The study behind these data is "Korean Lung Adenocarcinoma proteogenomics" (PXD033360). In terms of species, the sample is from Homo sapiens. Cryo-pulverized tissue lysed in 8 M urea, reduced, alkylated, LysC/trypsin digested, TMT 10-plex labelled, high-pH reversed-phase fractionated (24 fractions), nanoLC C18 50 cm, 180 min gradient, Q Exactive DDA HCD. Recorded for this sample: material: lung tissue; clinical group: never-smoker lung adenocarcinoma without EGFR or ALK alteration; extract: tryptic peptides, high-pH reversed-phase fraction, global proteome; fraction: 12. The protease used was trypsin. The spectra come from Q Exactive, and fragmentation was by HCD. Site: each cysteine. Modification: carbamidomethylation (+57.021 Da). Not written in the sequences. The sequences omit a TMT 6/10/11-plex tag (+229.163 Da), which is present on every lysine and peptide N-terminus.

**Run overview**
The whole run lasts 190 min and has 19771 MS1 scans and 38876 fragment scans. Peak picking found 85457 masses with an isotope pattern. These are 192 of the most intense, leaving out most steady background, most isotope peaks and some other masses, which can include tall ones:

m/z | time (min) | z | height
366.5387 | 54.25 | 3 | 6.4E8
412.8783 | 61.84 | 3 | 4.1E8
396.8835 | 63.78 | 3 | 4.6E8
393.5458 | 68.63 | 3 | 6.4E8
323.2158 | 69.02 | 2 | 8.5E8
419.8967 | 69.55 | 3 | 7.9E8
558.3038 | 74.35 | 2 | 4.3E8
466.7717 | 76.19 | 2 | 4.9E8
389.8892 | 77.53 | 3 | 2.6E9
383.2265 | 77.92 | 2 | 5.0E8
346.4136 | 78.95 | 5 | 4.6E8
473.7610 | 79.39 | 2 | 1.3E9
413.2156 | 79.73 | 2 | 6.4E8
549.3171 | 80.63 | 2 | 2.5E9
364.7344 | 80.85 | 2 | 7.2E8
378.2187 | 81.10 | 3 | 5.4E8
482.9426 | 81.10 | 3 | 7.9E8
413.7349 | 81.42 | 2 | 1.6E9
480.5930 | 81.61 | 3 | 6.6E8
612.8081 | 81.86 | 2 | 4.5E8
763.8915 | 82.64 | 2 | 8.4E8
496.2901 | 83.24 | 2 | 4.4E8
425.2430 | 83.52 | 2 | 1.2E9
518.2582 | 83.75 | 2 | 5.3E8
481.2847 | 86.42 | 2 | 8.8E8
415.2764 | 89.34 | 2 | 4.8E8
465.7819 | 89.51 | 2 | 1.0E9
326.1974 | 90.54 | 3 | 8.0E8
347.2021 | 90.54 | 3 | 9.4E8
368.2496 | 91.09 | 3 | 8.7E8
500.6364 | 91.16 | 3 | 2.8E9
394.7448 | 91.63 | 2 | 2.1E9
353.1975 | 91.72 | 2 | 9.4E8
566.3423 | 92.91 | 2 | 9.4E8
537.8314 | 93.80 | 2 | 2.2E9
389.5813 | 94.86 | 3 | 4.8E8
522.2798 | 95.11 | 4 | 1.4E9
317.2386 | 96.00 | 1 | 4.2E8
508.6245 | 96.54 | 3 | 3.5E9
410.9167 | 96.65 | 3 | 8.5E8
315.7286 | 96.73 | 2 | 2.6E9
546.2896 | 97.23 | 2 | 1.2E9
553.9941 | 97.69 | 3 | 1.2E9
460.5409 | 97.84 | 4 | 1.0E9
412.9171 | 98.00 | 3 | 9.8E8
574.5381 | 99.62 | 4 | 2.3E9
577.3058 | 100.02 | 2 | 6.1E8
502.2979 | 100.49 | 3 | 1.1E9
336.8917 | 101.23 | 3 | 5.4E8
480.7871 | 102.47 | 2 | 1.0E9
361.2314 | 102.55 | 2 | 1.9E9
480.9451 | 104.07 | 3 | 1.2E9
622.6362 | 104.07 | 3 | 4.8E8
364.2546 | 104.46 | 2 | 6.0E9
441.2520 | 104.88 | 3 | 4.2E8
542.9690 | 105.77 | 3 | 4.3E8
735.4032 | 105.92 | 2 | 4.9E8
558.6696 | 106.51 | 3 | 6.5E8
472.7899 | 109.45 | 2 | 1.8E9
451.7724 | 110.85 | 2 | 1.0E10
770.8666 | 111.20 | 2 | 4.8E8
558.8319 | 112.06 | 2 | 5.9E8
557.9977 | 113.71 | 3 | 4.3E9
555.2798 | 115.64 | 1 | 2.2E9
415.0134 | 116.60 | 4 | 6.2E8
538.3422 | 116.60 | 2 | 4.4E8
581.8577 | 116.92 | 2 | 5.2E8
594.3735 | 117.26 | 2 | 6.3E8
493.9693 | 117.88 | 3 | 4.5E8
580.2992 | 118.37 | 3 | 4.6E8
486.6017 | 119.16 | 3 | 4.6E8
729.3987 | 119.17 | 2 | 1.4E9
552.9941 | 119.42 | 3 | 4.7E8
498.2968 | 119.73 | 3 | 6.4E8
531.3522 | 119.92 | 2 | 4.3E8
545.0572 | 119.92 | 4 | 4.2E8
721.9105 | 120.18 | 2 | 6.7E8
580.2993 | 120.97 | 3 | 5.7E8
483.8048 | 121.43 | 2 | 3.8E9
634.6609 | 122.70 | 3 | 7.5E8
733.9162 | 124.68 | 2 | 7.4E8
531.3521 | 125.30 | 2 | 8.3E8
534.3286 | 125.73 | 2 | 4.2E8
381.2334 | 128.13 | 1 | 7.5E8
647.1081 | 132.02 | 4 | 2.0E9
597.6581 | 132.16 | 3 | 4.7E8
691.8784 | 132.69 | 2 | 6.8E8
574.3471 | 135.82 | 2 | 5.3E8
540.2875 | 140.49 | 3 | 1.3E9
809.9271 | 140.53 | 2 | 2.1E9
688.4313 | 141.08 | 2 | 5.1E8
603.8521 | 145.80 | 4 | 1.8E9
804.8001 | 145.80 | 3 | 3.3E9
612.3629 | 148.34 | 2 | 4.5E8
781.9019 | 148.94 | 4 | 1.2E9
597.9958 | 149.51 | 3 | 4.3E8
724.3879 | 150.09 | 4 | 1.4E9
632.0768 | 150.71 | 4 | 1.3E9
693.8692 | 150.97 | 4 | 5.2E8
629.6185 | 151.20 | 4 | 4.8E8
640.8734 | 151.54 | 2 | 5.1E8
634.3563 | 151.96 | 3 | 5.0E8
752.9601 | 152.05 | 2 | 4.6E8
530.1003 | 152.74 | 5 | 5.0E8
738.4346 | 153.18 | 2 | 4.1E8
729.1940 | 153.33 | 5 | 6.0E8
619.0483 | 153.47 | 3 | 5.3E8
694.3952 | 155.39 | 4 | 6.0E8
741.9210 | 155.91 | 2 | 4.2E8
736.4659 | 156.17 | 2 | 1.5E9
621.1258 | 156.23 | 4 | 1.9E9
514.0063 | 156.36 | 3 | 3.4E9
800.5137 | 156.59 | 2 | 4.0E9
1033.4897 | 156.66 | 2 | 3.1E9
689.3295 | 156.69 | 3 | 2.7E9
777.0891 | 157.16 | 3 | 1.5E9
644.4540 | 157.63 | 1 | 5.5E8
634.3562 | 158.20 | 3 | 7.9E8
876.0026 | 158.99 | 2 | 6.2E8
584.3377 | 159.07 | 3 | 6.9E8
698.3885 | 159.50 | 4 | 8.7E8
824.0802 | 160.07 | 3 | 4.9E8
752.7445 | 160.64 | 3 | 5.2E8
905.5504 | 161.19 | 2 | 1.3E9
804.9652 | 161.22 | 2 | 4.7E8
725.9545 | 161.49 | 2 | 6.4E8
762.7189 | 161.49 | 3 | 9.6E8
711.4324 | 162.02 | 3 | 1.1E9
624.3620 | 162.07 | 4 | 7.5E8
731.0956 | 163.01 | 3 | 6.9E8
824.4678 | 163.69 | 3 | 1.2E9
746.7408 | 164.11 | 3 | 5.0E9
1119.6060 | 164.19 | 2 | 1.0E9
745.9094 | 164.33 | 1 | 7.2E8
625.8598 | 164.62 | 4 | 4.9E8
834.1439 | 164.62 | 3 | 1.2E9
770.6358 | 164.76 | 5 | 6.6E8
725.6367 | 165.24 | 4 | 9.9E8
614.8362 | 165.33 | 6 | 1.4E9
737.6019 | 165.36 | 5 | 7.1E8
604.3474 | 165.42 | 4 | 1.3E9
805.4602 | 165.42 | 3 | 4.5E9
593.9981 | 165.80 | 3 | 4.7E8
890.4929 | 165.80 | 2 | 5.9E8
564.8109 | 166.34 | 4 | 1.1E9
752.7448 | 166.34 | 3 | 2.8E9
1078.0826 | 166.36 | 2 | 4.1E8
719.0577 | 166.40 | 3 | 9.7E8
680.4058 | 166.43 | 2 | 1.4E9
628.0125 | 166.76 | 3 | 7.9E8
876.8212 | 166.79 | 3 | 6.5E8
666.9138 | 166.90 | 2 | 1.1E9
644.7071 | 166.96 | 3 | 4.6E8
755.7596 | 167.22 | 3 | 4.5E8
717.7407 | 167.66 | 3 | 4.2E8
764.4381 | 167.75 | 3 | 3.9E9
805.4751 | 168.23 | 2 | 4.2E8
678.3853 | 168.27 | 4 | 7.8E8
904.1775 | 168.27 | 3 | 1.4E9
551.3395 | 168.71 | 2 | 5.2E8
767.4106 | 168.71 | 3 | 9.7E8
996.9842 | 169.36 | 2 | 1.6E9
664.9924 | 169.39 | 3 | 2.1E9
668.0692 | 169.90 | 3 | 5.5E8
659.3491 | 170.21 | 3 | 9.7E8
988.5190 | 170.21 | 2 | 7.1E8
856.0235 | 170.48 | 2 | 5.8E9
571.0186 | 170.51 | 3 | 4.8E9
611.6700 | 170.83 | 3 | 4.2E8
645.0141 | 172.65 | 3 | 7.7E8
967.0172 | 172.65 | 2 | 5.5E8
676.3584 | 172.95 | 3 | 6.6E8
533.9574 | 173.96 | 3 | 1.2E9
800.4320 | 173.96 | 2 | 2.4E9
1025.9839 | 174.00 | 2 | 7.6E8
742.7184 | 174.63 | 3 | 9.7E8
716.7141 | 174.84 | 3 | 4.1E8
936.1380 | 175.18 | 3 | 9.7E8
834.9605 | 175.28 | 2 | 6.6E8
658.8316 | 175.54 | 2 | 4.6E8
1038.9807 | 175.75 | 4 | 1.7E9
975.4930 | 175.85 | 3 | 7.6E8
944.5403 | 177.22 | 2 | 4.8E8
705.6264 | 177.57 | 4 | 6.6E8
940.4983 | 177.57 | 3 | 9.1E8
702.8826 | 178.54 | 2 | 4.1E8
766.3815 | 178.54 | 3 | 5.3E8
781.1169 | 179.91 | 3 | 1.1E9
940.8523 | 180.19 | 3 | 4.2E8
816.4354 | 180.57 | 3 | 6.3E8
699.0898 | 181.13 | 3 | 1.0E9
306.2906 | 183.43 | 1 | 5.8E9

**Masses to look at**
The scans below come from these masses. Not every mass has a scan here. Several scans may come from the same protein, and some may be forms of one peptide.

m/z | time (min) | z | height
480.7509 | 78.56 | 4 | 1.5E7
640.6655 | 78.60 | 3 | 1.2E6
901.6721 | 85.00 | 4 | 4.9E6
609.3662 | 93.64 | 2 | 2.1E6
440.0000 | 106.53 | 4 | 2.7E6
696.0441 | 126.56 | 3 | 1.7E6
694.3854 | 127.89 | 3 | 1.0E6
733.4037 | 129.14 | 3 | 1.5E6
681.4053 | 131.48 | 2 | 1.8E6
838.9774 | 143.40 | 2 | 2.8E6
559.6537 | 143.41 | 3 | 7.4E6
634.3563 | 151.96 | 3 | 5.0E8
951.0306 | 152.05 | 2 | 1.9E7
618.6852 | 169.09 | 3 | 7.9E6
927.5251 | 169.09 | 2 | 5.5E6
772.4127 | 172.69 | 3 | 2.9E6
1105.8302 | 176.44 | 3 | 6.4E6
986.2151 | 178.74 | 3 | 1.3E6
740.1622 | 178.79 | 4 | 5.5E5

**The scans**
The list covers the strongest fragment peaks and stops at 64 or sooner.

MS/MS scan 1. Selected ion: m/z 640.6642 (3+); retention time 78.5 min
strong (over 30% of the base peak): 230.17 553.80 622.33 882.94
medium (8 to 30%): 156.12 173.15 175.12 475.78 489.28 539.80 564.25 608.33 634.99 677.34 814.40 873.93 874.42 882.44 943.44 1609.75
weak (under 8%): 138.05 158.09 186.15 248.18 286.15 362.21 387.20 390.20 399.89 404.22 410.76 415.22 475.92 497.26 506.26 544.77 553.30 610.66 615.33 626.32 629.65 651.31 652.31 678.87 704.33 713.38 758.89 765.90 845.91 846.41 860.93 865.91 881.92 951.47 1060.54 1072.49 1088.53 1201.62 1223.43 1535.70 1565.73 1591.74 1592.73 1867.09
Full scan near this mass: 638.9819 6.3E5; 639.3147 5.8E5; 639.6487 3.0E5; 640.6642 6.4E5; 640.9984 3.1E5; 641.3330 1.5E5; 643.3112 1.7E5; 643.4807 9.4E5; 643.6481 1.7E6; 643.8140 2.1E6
Match: CTKEEHLCTQR
How sure: secure, 99%
Alternatives: none
Fragment matches: 175.12 = y1+, 404.22 = y3+, 564.25 = y4+, 677.34 = y5+, 814.40 = y6+, 943.44 = y7+, 1072.49 = y8+, 765.90 = y10++, 390.20 = b1+, 489.28 = b4++, 553.80 = b5++, 622.33 = b6++, 678.87 = b7++, 758.89 = b8++, 158.09 = y1-NH3+, 286.15 = y2-NH3+, 387.20 = y3-NH3+, 362.21 = a1+, 634.99 = precursor-NH3+++, 230.17 = tag ion

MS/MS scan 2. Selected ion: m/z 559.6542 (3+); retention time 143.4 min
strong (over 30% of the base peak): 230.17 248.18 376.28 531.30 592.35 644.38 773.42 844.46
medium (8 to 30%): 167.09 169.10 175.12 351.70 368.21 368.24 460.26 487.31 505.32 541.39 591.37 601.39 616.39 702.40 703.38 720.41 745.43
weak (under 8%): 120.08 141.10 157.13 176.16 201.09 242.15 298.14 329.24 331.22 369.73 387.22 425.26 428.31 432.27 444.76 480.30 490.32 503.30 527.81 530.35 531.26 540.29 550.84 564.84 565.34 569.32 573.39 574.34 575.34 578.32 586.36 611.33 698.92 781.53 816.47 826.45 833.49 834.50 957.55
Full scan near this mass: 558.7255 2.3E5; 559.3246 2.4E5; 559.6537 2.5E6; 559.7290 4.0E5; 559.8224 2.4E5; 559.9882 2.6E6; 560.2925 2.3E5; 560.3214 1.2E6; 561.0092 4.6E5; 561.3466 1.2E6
Match: TEALEALQSEK
How sure: secure, 99%
Alternatives: none
Fragment matches: 376.28 = y1+, 505.32 = y2+, 592.35 = y3+, 720.41 = y4+, 833.49 = y5+, 331.22 = b1+, 460.26 = b2+, 531.30 = b3+, 644.38 = b4+, 773.42 = b5+, 844.46 = b6+, 957.55 = b7+, 487.31 = y2-H2O+, 574.34 = y3-H2O+, 702.40 = y4-H2O+, 703.38 = y4-NH3+, 351.70 = y4-H2O++, 816.47 = y5-NH3+, 826.45 = b6-H2O+, 432.27 = a2+, 503.30 = a3+, 616.39 = a4+, 745.43 = a5+, 201.09 = int(EA), 242.15 = int(LQ), 230.17 = tag ion

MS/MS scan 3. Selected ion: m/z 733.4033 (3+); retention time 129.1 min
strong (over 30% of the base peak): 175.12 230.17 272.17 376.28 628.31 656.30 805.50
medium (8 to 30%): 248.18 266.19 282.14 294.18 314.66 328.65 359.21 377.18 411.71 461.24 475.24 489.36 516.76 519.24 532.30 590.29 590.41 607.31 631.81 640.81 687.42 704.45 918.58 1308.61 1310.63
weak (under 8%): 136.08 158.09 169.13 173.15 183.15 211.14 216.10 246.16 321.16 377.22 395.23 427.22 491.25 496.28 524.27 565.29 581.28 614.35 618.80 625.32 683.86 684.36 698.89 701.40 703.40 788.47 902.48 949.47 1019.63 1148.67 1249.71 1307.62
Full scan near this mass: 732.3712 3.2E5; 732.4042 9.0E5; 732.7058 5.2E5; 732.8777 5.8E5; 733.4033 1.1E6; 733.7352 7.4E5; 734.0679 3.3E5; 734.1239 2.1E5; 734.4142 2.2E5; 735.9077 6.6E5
Match: ECHPPVTETLTNTLK
How sure: secure, 99%
Alternatives: none
Fragment matches: 376.28 = y1+, 489.36 = y2+, 590.41 = y3+, 704.45 = y4+, 805.50 = y5+, 918.58 = y6+, 1019.63 = y7+, 1148.67 = y8+, 1249.71 = y9+, 359.21 = b1+, 519.24 = b2+, 656.30 = b3+, 328.65 = b3++, 377.18 = b4++, 949.47 = b6+, 475.24 = b6++, 590.29 = b8++, 640.81 = b9++, 687.42 = y4-NH3+, 788.47 = y5-NH3+, 516.76 = b7-H2O++, 581.28 = b8-H2O++, 631.81 = b9-H2O++, 491.25 = a2+, 628.31 = a3+, 216.10 = int(TN), 294.18 = int(PPV), 395.23 = int(PPVT), 427.22 = int(PVTE), 524.27 = int(PPVTE), 625.32 = int(PPVTET), 230.17 = tag ion

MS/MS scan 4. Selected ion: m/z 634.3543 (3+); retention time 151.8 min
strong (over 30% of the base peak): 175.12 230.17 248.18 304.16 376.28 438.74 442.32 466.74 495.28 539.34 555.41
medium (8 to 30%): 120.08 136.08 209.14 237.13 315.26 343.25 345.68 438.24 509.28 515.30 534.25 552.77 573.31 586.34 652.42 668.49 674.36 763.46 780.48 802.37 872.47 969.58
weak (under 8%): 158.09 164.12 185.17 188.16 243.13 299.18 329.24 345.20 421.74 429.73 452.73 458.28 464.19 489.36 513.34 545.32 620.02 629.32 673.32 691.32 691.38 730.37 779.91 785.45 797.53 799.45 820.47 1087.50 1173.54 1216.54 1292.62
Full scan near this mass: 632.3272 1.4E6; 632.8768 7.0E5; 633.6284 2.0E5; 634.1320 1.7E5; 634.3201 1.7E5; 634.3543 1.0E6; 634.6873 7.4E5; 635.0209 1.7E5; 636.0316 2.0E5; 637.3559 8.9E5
Match: LVIIEGDLERTEER
How sure: secure, 99%
Alternatives: none
Fragment matches: 175.12 = y1+, 304.16 = y2+, 534.25 = y4+, 345.68 = y5++, 466.74 = y7++, 552.77 = y9++, 730.37 = y12++, 779.91 = y13++, 343.25 = b1+, 442.32 = b2+, 555.41 = b3+, 668.49 = b4+, 797.53 = b5+, 969.58 = b7+, 799.45 = b12++, 158.09 = y1-NH3+, 673.32 = y5-NH3+, 802.37 = y6-NH3+, 1087.50 = y9-NH3+, 1216.54 = y10-NH3+, 315.26 = a1+, 230.17 = tag ion

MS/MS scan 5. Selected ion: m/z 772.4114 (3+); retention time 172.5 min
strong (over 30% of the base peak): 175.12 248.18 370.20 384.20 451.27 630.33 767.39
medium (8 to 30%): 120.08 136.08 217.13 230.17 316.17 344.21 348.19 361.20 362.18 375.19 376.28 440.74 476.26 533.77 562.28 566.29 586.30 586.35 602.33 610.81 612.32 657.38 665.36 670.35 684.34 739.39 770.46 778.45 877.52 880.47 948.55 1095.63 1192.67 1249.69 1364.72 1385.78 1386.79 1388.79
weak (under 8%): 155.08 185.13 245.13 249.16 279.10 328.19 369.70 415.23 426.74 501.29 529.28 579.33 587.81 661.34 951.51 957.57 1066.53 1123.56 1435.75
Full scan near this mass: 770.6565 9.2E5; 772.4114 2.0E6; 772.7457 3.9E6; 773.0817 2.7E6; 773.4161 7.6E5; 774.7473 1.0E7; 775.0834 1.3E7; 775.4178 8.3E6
Match: Q[Ammonia-loss]STTHLADGPFAVLVDYIR
How sure: favoured, 70%
Alternatives: none
Fragment matches: 175.12 = y1+, 451.27 = y3+, 566.29 = y4+, 665.36 = y5+, 778.45 = y6+, 877.52 = y7+, 948.55 = y8+, 1095.63 = y9+, 1192.67 = y10+, 1249.69 = y11+, 1364.72 = y12+, 1435.75 = y13+, 529.28 = b3+, 630.33 = b4+, 767.39 = b5+, 384.20 = b5++, 880.47 = b6+, 440.74 = b6++, 951.51 = b7+, 476.26 = b7++, 1066.53 = b8+, 533.77 = b8++, 1123.56 = b9+, 562.28 = b9++, 610.81 = b10++, 684.34 = b11++, 612.32 = b4-H2O+, 375.19 = b5-H2O++, 501.29 = a3+, 602.33 = a4+, 739.39 = a5+, 155.08 = int(GP), 185.13 = int(LA), 217.13 = int(PF-CO), 245.13 = int(PF), 279.10 = int(DY), 316.17 = int(PFA), 328.19 = int(LVD), 415.23 = int(PFAV), 120.08 = imm F, 136.08 = imm Y, 230.17 = tag ion

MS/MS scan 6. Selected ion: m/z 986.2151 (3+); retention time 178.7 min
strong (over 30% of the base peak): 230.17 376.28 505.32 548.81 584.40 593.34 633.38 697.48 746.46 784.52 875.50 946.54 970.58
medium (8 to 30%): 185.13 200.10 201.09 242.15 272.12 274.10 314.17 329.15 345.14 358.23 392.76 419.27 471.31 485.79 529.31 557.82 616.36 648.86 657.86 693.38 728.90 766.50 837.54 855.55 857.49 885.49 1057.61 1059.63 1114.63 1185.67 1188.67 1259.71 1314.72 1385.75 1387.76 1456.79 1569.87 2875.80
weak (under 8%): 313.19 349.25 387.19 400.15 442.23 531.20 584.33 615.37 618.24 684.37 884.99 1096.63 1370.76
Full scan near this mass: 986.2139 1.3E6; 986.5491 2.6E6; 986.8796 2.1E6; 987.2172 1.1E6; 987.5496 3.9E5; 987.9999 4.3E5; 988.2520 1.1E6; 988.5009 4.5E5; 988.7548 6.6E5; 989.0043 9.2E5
Match: QLLLSADSGAEAALQAELAEIQEK
How sure: secure, 99%
Alternatives: none
Fragment matches: 376.28 = y1+, 505.32 = y2+, 633.38 = y3+, 746.46 = y4+, 875.50 = y5+, 946.54 = y6+, 1059.63 = y7+, 1188.67 = y8+, 1259.71 = y9+, 1387.76 = y10+, 358.23 = b1+, 471.31 = b2+, 584.40 = b3+, 697.48 = b4+, 784.52 = b5+, 855.55 = b6+, 970.58 = b7+, 1057.61 = b8+, 1114.63 = b9+, 1185.67 = b10+, 1314.72 = b11+, 1385.75 = b12+, 1456.79 = b13+, 1569.87 = b14+, 615.37 = y3-H2O+, 616.36 = y3-NH3+, 857.49 = y5-H2O+, 766.50 = b5-H2O+, 837.54 = b6-H2O+, 1096.63 = b9-H2O+, 185.13 = int(AL), 200.10 = int(QA), 201.09 = int(AE), 242.15 = int(LQ), 272.12 = int(AEA), 274.10 = int(SAD), 313.19 = int(ALQ), 314.17 = int(AEL), 329.15 = int(QAE), 345.14 = int(SGAE), 387.19 = int(LSAD), 442.23 = int(LQAE), 230.17 = tag ion

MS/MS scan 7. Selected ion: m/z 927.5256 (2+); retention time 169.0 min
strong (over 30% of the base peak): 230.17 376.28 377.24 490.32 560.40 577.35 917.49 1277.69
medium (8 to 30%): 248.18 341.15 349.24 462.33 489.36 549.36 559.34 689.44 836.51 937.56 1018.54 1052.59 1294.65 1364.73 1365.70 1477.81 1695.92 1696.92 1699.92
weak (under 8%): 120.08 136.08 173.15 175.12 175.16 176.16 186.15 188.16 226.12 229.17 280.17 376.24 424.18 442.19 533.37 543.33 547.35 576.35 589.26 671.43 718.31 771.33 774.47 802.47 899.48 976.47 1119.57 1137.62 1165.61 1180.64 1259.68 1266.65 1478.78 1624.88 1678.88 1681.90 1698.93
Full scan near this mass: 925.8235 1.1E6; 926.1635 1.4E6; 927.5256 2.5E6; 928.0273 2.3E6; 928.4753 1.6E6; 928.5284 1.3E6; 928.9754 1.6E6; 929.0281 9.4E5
Match: FLSPQDTFEALK
How sure: secure, 99%
Alternatives: none
Fragment matches: 376.28 = y1+, 489.36 = y2+, 560.40 = y3+, 689.44 = y4+, 836.51 = y5+, 937.56 = y6+, 1052.59 = y7+, 1180.64 = y8+, 1277.69 = y9+, 1364.73 = y10+, 1477.81 = y11+, 377.24 = b1+, 490.32 = b2+, 577.35 = b3+, 802.47 = b5+, 917.49 = b6+, 1018.54 = b7+, 1165.61 = b8+, 1294.65 = b9+, 1365.70 = b10+, 1478.78 = b11+, 671.43 = y4-H2O+, 1259.68 = y9-H2O+, 559.34 = b3-H2O+, 899.48 = b6-H2O+, 349.24 = a1+, 462.33 = a2+, 549.36 = a3+, 774.47 = a5+, 1137.62 = a8+, 1266.65 = a9+, 226.12 = int(PQ), 341.15 = int(PQD), 442.19 = int(PQDT), 589.26 = int(PQDTF), 718.31 = int(PQDTFE), 120.08 = imm F, 230.17 = tag ion

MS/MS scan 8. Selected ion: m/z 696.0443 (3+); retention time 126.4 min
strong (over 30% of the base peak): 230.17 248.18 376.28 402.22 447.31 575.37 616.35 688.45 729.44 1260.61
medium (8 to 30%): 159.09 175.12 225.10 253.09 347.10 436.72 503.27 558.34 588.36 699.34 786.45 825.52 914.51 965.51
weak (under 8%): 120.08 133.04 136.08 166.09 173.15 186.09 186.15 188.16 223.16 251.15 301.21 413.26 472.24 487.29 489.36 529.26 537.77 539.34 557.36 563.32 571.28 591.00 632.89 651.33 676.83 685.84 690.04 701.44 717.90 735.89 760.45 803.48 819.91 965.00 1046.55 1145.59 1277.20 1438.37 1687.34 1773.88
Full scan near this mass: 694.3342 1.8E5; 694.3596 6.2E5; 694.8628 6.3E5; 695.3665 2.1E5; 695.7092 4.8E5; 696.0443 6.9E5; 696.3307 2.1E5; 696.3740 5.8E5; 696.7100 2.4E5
Match: GDTLIGQCADHLQAK at M+1
How sure: secure, 99%
Alternatives: none
Fragment matches: 376.28 = y1+, 447.31 = y2+, 575.37 = y3+, 688.45 = y4+, 825.52 = y5+, 413.26 = y5++, 402.22 = b2+, 503.27 = b3+, 616.35 = b4+, 729.44 = b5+, 786.45 = b6+, 914.51 = b7+, 1260.61 = b10+, 699.34 = b11++, 819.91 = b13++, 557.36 = y3-H2O+, 558.34 = y3-NH3+, 588.36 = a4+, 701.44 = a5+, 690.04 = precursor-NH3+++, 186.09 = int(GQ), 223.16 = int(HL-CO), 225.10 = int(DH-CO), 251.15 = int(HL), 253.09 = int(DH), 347.10 = int(CAD), 133.04 = imm C(cam), 230.17 = tag ion

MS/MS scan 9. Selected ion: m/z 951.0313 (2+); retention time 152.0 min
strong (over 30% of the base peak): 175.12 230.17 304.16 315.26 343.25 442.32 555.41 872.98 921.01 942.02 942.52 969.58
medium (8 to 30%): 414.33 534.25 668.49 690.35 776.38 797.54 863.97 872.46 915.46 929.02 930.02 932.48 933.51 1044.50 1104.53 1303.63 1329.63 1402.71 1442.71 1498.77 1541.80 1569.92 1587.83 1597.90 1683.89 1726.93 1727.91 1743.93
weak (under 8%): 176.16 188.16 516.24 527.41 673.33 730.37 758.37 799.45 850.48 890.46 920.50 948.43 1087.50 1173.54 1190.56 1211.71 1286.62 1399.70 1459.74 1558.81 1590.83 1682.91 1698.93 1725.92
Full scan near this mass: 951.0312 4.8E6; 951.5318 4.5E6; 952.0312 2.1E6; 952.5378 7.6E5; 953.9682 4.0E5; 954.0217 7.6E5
Same neutral mass as scan 4, in a different charge state and at about the same time. Recurring here: that scan's b4+, b5+, b7+, b12++, y1+, y2+, y4+ and y12++.
Match: LVIIEGDLERTEER
How sure: secure, 99%
Alternatives: none
Fragment matches: 175.12 = y1+, 304.16 = y2+, 534.25 = y4+, 690.35 = y5+, 932.48 = y7+, 1104.53 = y9+, 1459.74 = y12+, 730.37 = y12++, 1558.81 = y13+, 343.25 = b1+, 442.32 = b2+, 555.41 = b3+, 668.49 = b4+, 797.54 = b5+, 969.58 = b7+, 1211.71 = b9+, 1597.90 = b12+, 799.45 = b12++, 1726.93 = b13+, 863.97 = b13++, 516.24 = y4-H2O+, 673.33 = y5-NH3+, 915.46 = y7-NH3+, 1087.50 = y9-NH3+, 1329.63 = y11-NH3+, 1442.71 = y12-NH3+, 315.26 = a1+, 414.33 = a2+, 527.41 = a3+, 942.02 = precursor-H2O++, 942.52 = precursor-NH3++, 230.17 = tag ion

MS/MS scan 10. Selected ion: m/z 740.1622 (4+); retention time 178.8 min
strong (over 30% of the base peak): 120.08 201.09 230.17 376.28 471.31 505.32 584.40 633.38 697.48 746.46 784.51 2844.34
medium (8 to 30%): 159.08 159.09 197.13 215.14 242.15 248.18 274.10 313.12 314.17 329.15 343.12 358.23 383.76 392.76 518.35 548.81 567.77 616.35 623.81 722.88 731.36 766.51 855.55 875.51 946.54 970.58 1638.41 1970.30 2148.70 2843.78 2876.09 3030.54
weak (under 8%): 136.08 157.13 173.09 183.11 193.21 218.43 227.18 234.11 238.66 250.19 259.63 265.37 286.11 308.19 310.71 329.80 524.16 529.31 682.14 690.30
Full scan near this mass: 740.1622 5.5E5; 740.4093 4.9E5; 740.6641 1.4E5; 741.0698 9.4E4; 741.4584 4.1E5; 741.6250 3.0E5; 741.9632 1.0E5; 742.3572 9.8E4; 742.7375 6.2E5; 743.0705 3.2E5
Match: QLLLSADSGAEAALQAELAEIQEK at M+1
How sure: secure, 99%
Alternatives: none
Fragment matches: 376.28 = y1+, 505.32 = y2+, 633.38 = y3+, 746.46 = y4+, 875.51 = y5+, 946.54 = y6+, 358.23 = b1+, 471.31 = b2+, 584.40 = b3+, 697.48 = b4+, 784.51 = b5+, 855.55 = b6+, 970.58 = b7+, 616.35 = y3-NH3+, 308.19 = y3-H2O++, 766.51 = b5-H2O+, 159.08 = int(SA), 173.09 = int(AE-CO), 201.09 = int(AE), 227.18 = int(LL), 242.15 = int(LQ), 274.10 = int(SAD), 314.17 = int(AEL), 329.15 = int(QAE), 230.17 = tag ion

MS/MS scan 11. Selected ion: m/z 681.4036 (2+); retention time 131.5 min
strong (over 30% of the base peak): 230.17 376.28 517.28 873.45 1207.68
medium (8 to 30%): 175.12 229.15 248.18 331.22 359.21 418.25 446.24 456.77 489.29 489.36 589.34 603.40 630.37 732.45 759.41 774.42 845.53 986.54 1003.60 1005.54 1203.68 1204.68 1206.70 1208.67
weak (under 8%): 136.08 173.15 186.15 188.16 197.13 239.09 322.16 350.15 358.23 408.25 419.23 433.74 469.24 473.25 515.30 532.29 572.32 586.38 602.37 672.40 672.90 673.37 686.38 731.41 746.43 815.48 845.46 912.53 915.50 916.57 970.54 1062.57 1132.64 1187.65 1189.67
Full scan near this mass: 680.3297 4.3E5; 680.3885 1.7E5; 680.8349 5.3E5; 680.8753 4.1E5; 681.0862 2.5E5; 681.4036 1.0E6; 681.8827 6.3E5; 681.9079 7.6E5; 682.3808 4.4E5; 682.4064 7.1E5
Match: ESALENLK
How sure: secure, 99%
Alternatives: none
Fragment matches: 376.28 = y1+, 489.36 = y2+, 603.40 = y3+, 732.45 = y4+, 845.53 = y5+, 916.57 = y6+, 1003.60 = y7+, 359.21 = b1+, 446.24 = b2+, 517.28 = b3+, 630.37 = b4+, 759.41 = b5+, 873.45 = b6+, 986.54 = b7+, 586.38 = y3-NH3+, 331.22 = a1+, 418.25 = a2+, 489.29 = a3+, 602.37 = a4+, 731.41 = a5+, 845.46 = a6+, 672.40 = precursor-H2O++, 672.90 = precursor-NH3++, 230.17 = tag ion
Likely also present: QSSLEPVAFR, charge 2, m/z 681.88; its peaks: 175.12 = y1+, 532.29 = b3+, 589.34 = y5+, 774.42 = b5+, 970.54 = b7+, 1005.54 = y9+

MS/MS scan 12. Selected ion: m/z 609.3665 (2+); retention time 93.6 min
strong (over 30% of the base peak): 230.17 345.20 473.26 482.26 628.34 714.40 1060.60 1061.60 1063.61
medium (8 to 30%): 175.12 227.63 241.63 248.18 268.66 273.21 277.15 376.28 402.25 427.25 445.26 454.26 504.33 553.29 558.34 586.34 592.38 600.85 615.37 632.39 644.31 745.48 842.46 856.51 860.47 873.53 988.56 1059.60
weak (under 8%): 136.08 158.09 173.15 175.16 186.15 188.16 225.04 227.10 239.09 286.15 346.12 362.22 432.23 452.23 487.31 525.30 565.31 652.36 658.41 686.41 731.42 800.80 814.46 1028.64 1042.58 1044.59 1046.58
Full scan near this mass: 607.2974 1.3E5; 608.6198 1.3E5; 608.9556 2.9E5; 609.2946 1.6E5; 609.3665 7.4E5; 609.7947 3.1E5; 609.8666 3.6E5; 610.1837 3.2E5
Match: DQIAGQK
How sure: probable, 95%
Alternatives: none
Fragment matches: 376.28 = y1+, 504.33 = y2+, 632.39 = y4+, 745.48 = y5+, 873.53 = y6+, 345.20 = b1+, 473.26 = b2+, 586.34 = b3+, 714.40 = b5+, 842.46 = b6+, 487.31 = y2-NH3+, 615.37 = y4-NH3+, 856.51 = y6-NH3+, 445.26 = a2+, 558.34 = a3+, 686.41 = a5+, 814.46 = a6+, 600.85 = precursor-NH3++, 230.17 = tag ion

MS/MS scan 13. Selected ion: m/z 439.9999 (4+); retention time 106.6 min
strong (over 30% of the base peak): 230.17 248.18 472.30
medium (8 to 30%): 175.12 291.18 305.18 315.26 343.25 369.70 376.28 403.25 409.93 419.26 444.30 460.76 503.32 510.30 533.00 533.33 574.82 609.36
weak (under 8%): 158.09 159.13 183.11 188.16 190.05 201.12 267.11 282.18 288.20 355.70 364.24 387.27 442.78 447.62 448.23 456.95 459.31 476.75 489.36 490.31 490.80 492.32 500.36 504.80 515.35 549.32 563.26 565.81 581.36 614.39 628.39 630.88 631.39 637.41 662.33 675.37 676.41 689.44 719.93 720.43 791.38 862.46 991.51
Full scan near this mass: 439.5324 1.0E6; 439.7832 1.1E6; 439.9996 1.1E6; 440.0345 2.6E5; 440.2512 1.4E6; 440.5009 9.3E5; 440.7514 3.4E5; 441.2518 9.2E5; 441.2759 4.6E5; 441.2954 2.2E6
Match: LEHEVDLCRK
How sure: secure, 99%
Alternatives: none
Fragment matches: 376.28 = y1+, 403.25 = y4++, 460.76 = y5++, 510.30 = y6++, 574.82 = y7++, 343.25 = b1+, 472.30 = b2+, 609.36 = b3+, 305.18 = b3++, 369.70 = b4++, 476.75 = b6++, 515.35 = y2-NH3+, 675.37 = y3-NH3+, 565.81 = y7-H2O++, 315.26 = a1+, 444.30 = a2+, 581.36 = a3+, 230.17 = tag ion

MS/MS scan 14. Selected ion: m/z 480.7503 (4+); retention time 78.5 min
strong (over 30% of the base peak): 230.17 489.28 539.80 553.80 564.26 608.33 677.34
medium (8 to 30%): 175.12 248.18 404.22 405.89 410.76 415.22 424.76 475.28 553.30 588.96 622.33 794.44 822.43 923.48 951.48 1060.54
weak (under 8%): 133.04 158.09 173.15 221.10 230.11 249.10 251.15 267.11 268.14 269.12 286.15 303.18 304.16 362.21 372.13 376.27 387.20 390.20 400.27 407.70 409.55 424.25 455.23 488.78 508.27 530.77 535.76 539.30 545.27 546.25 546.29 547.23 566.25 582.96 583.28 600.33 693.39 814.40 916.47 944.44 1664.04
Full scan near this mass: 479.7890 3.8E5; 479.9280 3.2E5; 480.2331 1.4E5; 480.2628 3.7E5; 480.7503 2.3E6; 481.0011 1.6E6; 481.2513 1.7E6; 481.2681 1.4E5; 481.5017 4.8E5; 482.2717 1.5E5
The same neutral mass as scan 1, at another charge and at about the same time. Shared peaks include that scan's b4++, b5++, b6++, y1+, y3+, y4+, y5+ and y6+.
Match: CTKEEHLCTQR
How sure: secure, 99%
Alternatives: none
Fragment matches: 175.12 = y1+, 303.18 = y2+, 404.22 = y3+, 564.26 = y4+, 677.34 = y5+, 814.40 = y6+, 407.70 = y6++, 390.20 = b1+, 424.76 = b3++, 489.28 = b4++, 553.80 = b5++, 622.33 = b6++, 415.22 = b6+++, 158.09 = y1-NH3+, 286.15 = y2-NH3+, 387.20 = y3-NH3+, 546.25 = y4-H2O+, 547.23 = y4-NH3+, 362.21 = a1+, 230.11 = int(TQ), 249.10 = int(EH-H2O), 251.15 = int(HL), 267.11 = int(EH), 133.04 = imm C(cam), 230.17 = tag ion

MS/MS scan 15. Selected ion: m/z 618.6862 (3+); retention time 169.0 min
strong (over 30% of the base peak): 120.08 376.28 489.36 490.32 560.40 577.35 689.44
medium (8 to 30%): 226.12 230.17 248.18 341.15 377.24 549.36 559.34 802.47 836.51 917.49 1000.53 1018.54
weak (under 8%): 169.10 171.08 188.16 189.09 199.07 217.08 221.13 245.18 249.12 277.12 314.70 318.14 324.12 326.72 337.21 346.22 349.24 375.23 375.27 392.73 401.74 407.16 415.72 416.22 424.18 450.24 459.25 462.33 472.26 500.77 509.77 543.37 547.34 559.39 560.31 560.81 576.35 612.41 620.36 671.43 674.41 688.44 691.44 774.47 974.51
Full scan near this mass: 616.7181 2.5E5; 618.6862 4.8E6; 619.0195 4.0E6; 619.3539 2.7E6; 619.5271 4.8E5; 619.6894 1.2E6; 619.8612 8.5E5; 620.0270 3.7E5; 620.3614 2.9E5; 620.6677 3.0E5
Same neutral mass as scan 7, at another charge and at about the same time. Shared peaks include scan 7's b5+, b6+, b7+, y1+, y2+, y3+, y4+ and y5+.
Match: FLSPQDTFEALK
How sure: secure, 99%
Alternatives: none
Fragment matches: 376.28 = y1+, 489.36 = y2+, 245.18 = y2++, 560.40 = y3+, 689.44 = y4+, 836.51 = y5+, 377.24 = b1+, 490.32 = b2+, 577.35 = b3+, 674.41 = b4+, 802.47 = b5+, 917.49 = b6+, 1018.54 = b7+, 543.37 = y3-NH3+, 671.43 = y4-H2O+, 559.34 = b3-H2O+, 1000.53 = b7-H2O+, 349.24 = a1+, 462.33 = a2+, 549.36 = a3+, 774.47 = a5+, 189.09 = int(DT-CO), 199.07 = int(DT-H2O), 217.08 = int(DT), 221.13 = int(TF-CO), 226.12 = int(PQ), 249.12 = int(TF), 277.12 = int(FE), 341.15 = int(PQD), 120.08 = imm F, 230.17 = tag ion

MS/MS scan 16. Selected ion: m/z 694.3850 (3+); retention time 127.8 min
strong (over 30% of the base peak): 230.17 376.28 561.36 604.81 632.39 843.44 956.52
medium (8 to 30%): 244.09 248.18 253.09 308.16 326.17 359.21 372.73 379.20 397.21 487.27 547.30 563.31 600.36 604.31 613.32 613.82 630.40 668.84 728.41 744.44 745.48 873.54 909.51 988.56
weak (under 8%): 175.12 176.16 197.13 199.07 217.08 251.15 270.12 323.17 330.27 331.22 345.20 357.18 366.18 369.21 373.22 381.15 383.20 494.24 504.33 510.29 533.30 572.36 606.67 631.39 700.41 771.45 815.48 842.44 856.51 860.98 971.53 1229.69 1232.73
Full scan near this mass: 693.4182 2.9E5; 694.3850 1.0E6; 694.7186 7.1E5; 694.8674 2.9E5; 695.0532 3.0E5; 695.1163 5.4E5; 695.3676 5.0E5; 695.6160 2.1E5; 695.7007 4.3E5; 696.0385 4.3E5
Relative to scan 12, the neutral mass is about 863.41 Da heavier. Recurring here: that scan's y1+, y2+, y4+ and y6+.
Match: EQLQDLHDQIAGQK
How sure: secure, 99%
Alternatives: none
Fragment matches: 376.28 = y1+, 504.33 = y2+, 561.36 = y3+, 632.39 = y4+, 873.54 = y6+, 988.56 = y7+, 563.31 = y8++, 359.21 = b1+, 487.27 = b2+, 600.36 = b3+, 728.41 = b4+, 843.44 = b5+, 956.52 = b6+, 547.30 = b7++, 604.81 = b8++, 668.84 = b9++, 856.51 = y6-NH3+, 971.53 = y7-NH3+, 331.22 = a1+, 572.36 = a3+, 700.41 = a4+, 244.09 = int(QD), 251.15 = int(LH), 253.09 = int(HD), 357.18 = int(LQD), 366.18 = int(DLH), 381.15 = int(HDQ), 494.24 = int(QDLH), 230.17 = tag ion

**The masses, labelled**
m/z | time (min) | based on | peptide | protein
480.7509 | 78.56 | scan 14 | CTKEEHLCTQR | TPM3
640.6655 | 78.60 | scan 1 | CTKEEHLCTQR | TPM3
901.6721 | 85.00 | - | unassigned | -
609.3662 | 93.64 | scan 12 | DQIAGQK | GOLGA5
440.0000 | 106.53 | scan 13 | LEHEVDLCRK | HUWE1
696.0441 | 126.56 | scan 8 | GDTLIGQCADHLQAK at M+1 | SYNE1
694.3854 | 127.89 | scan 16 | EQLQDLHDQIAGQK | GOLGA5
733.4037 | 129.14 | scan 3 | ECHPPVTETLTNTLK | SYNE1
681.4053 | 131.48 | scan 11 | ESALENLK | SYNE1
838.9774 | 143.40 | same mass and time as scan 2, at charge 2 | TEALEALQSEK | GOLGA5
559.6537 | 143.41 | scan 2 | TEALEALQSEK | GOLGA5
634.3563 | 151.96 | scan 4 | LVIIEGDLERTEER | TPM3 (or a close relative)
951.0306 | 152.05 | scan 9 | LVIIEGDLERTEER | TPM3 (or a close relative)
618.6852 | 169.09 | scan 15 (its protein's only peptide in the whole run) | FLSPQDTFEALK | RBM12 (rests on one peptide)
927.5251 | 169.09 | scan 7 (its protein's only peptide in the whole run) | FLSPQDTFEALK | RBM12 (rests on one peptide)
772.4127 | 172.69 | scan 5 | Q[Ammonia-loss]STTHLADGPFAVLVDYIR (uncertain) | HUWE1, if the peptide is right
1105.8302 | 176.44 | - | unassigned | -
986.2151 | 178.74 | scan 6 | QLLLSADSGAEAALQAELAEIQEK | SYNE1
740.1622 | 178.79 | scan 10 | QLLLSADSGAEAALQAELAEIQEK at M+1 | SYNE1

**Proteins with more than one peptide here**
- Scans 1, 4, 9 and 14: 2 peptides of Isoform 2 of Tropomyosin alpha-3 chain (TPM3, P06753-2). These scans cover residues 133-146 and 226-236 of its 248 residues. 1 of the peptides could also come from a close relative.
- Scans 2, 12 and 16: 3 peptides of Golgin subfamily A member 5 (GOLGA5, Q8TBA6). These scans cover residues 319-329 and 512-525 of its 731 residues.
- Scans 3, 6, 8, 10 and 11: 4 peptides of Nesprin-1 (SYNE1, Q8NF91). These scans cover residues 3165-3172, 3987-4001, 7200-7214 and 7630-7653 of its 8797 residues.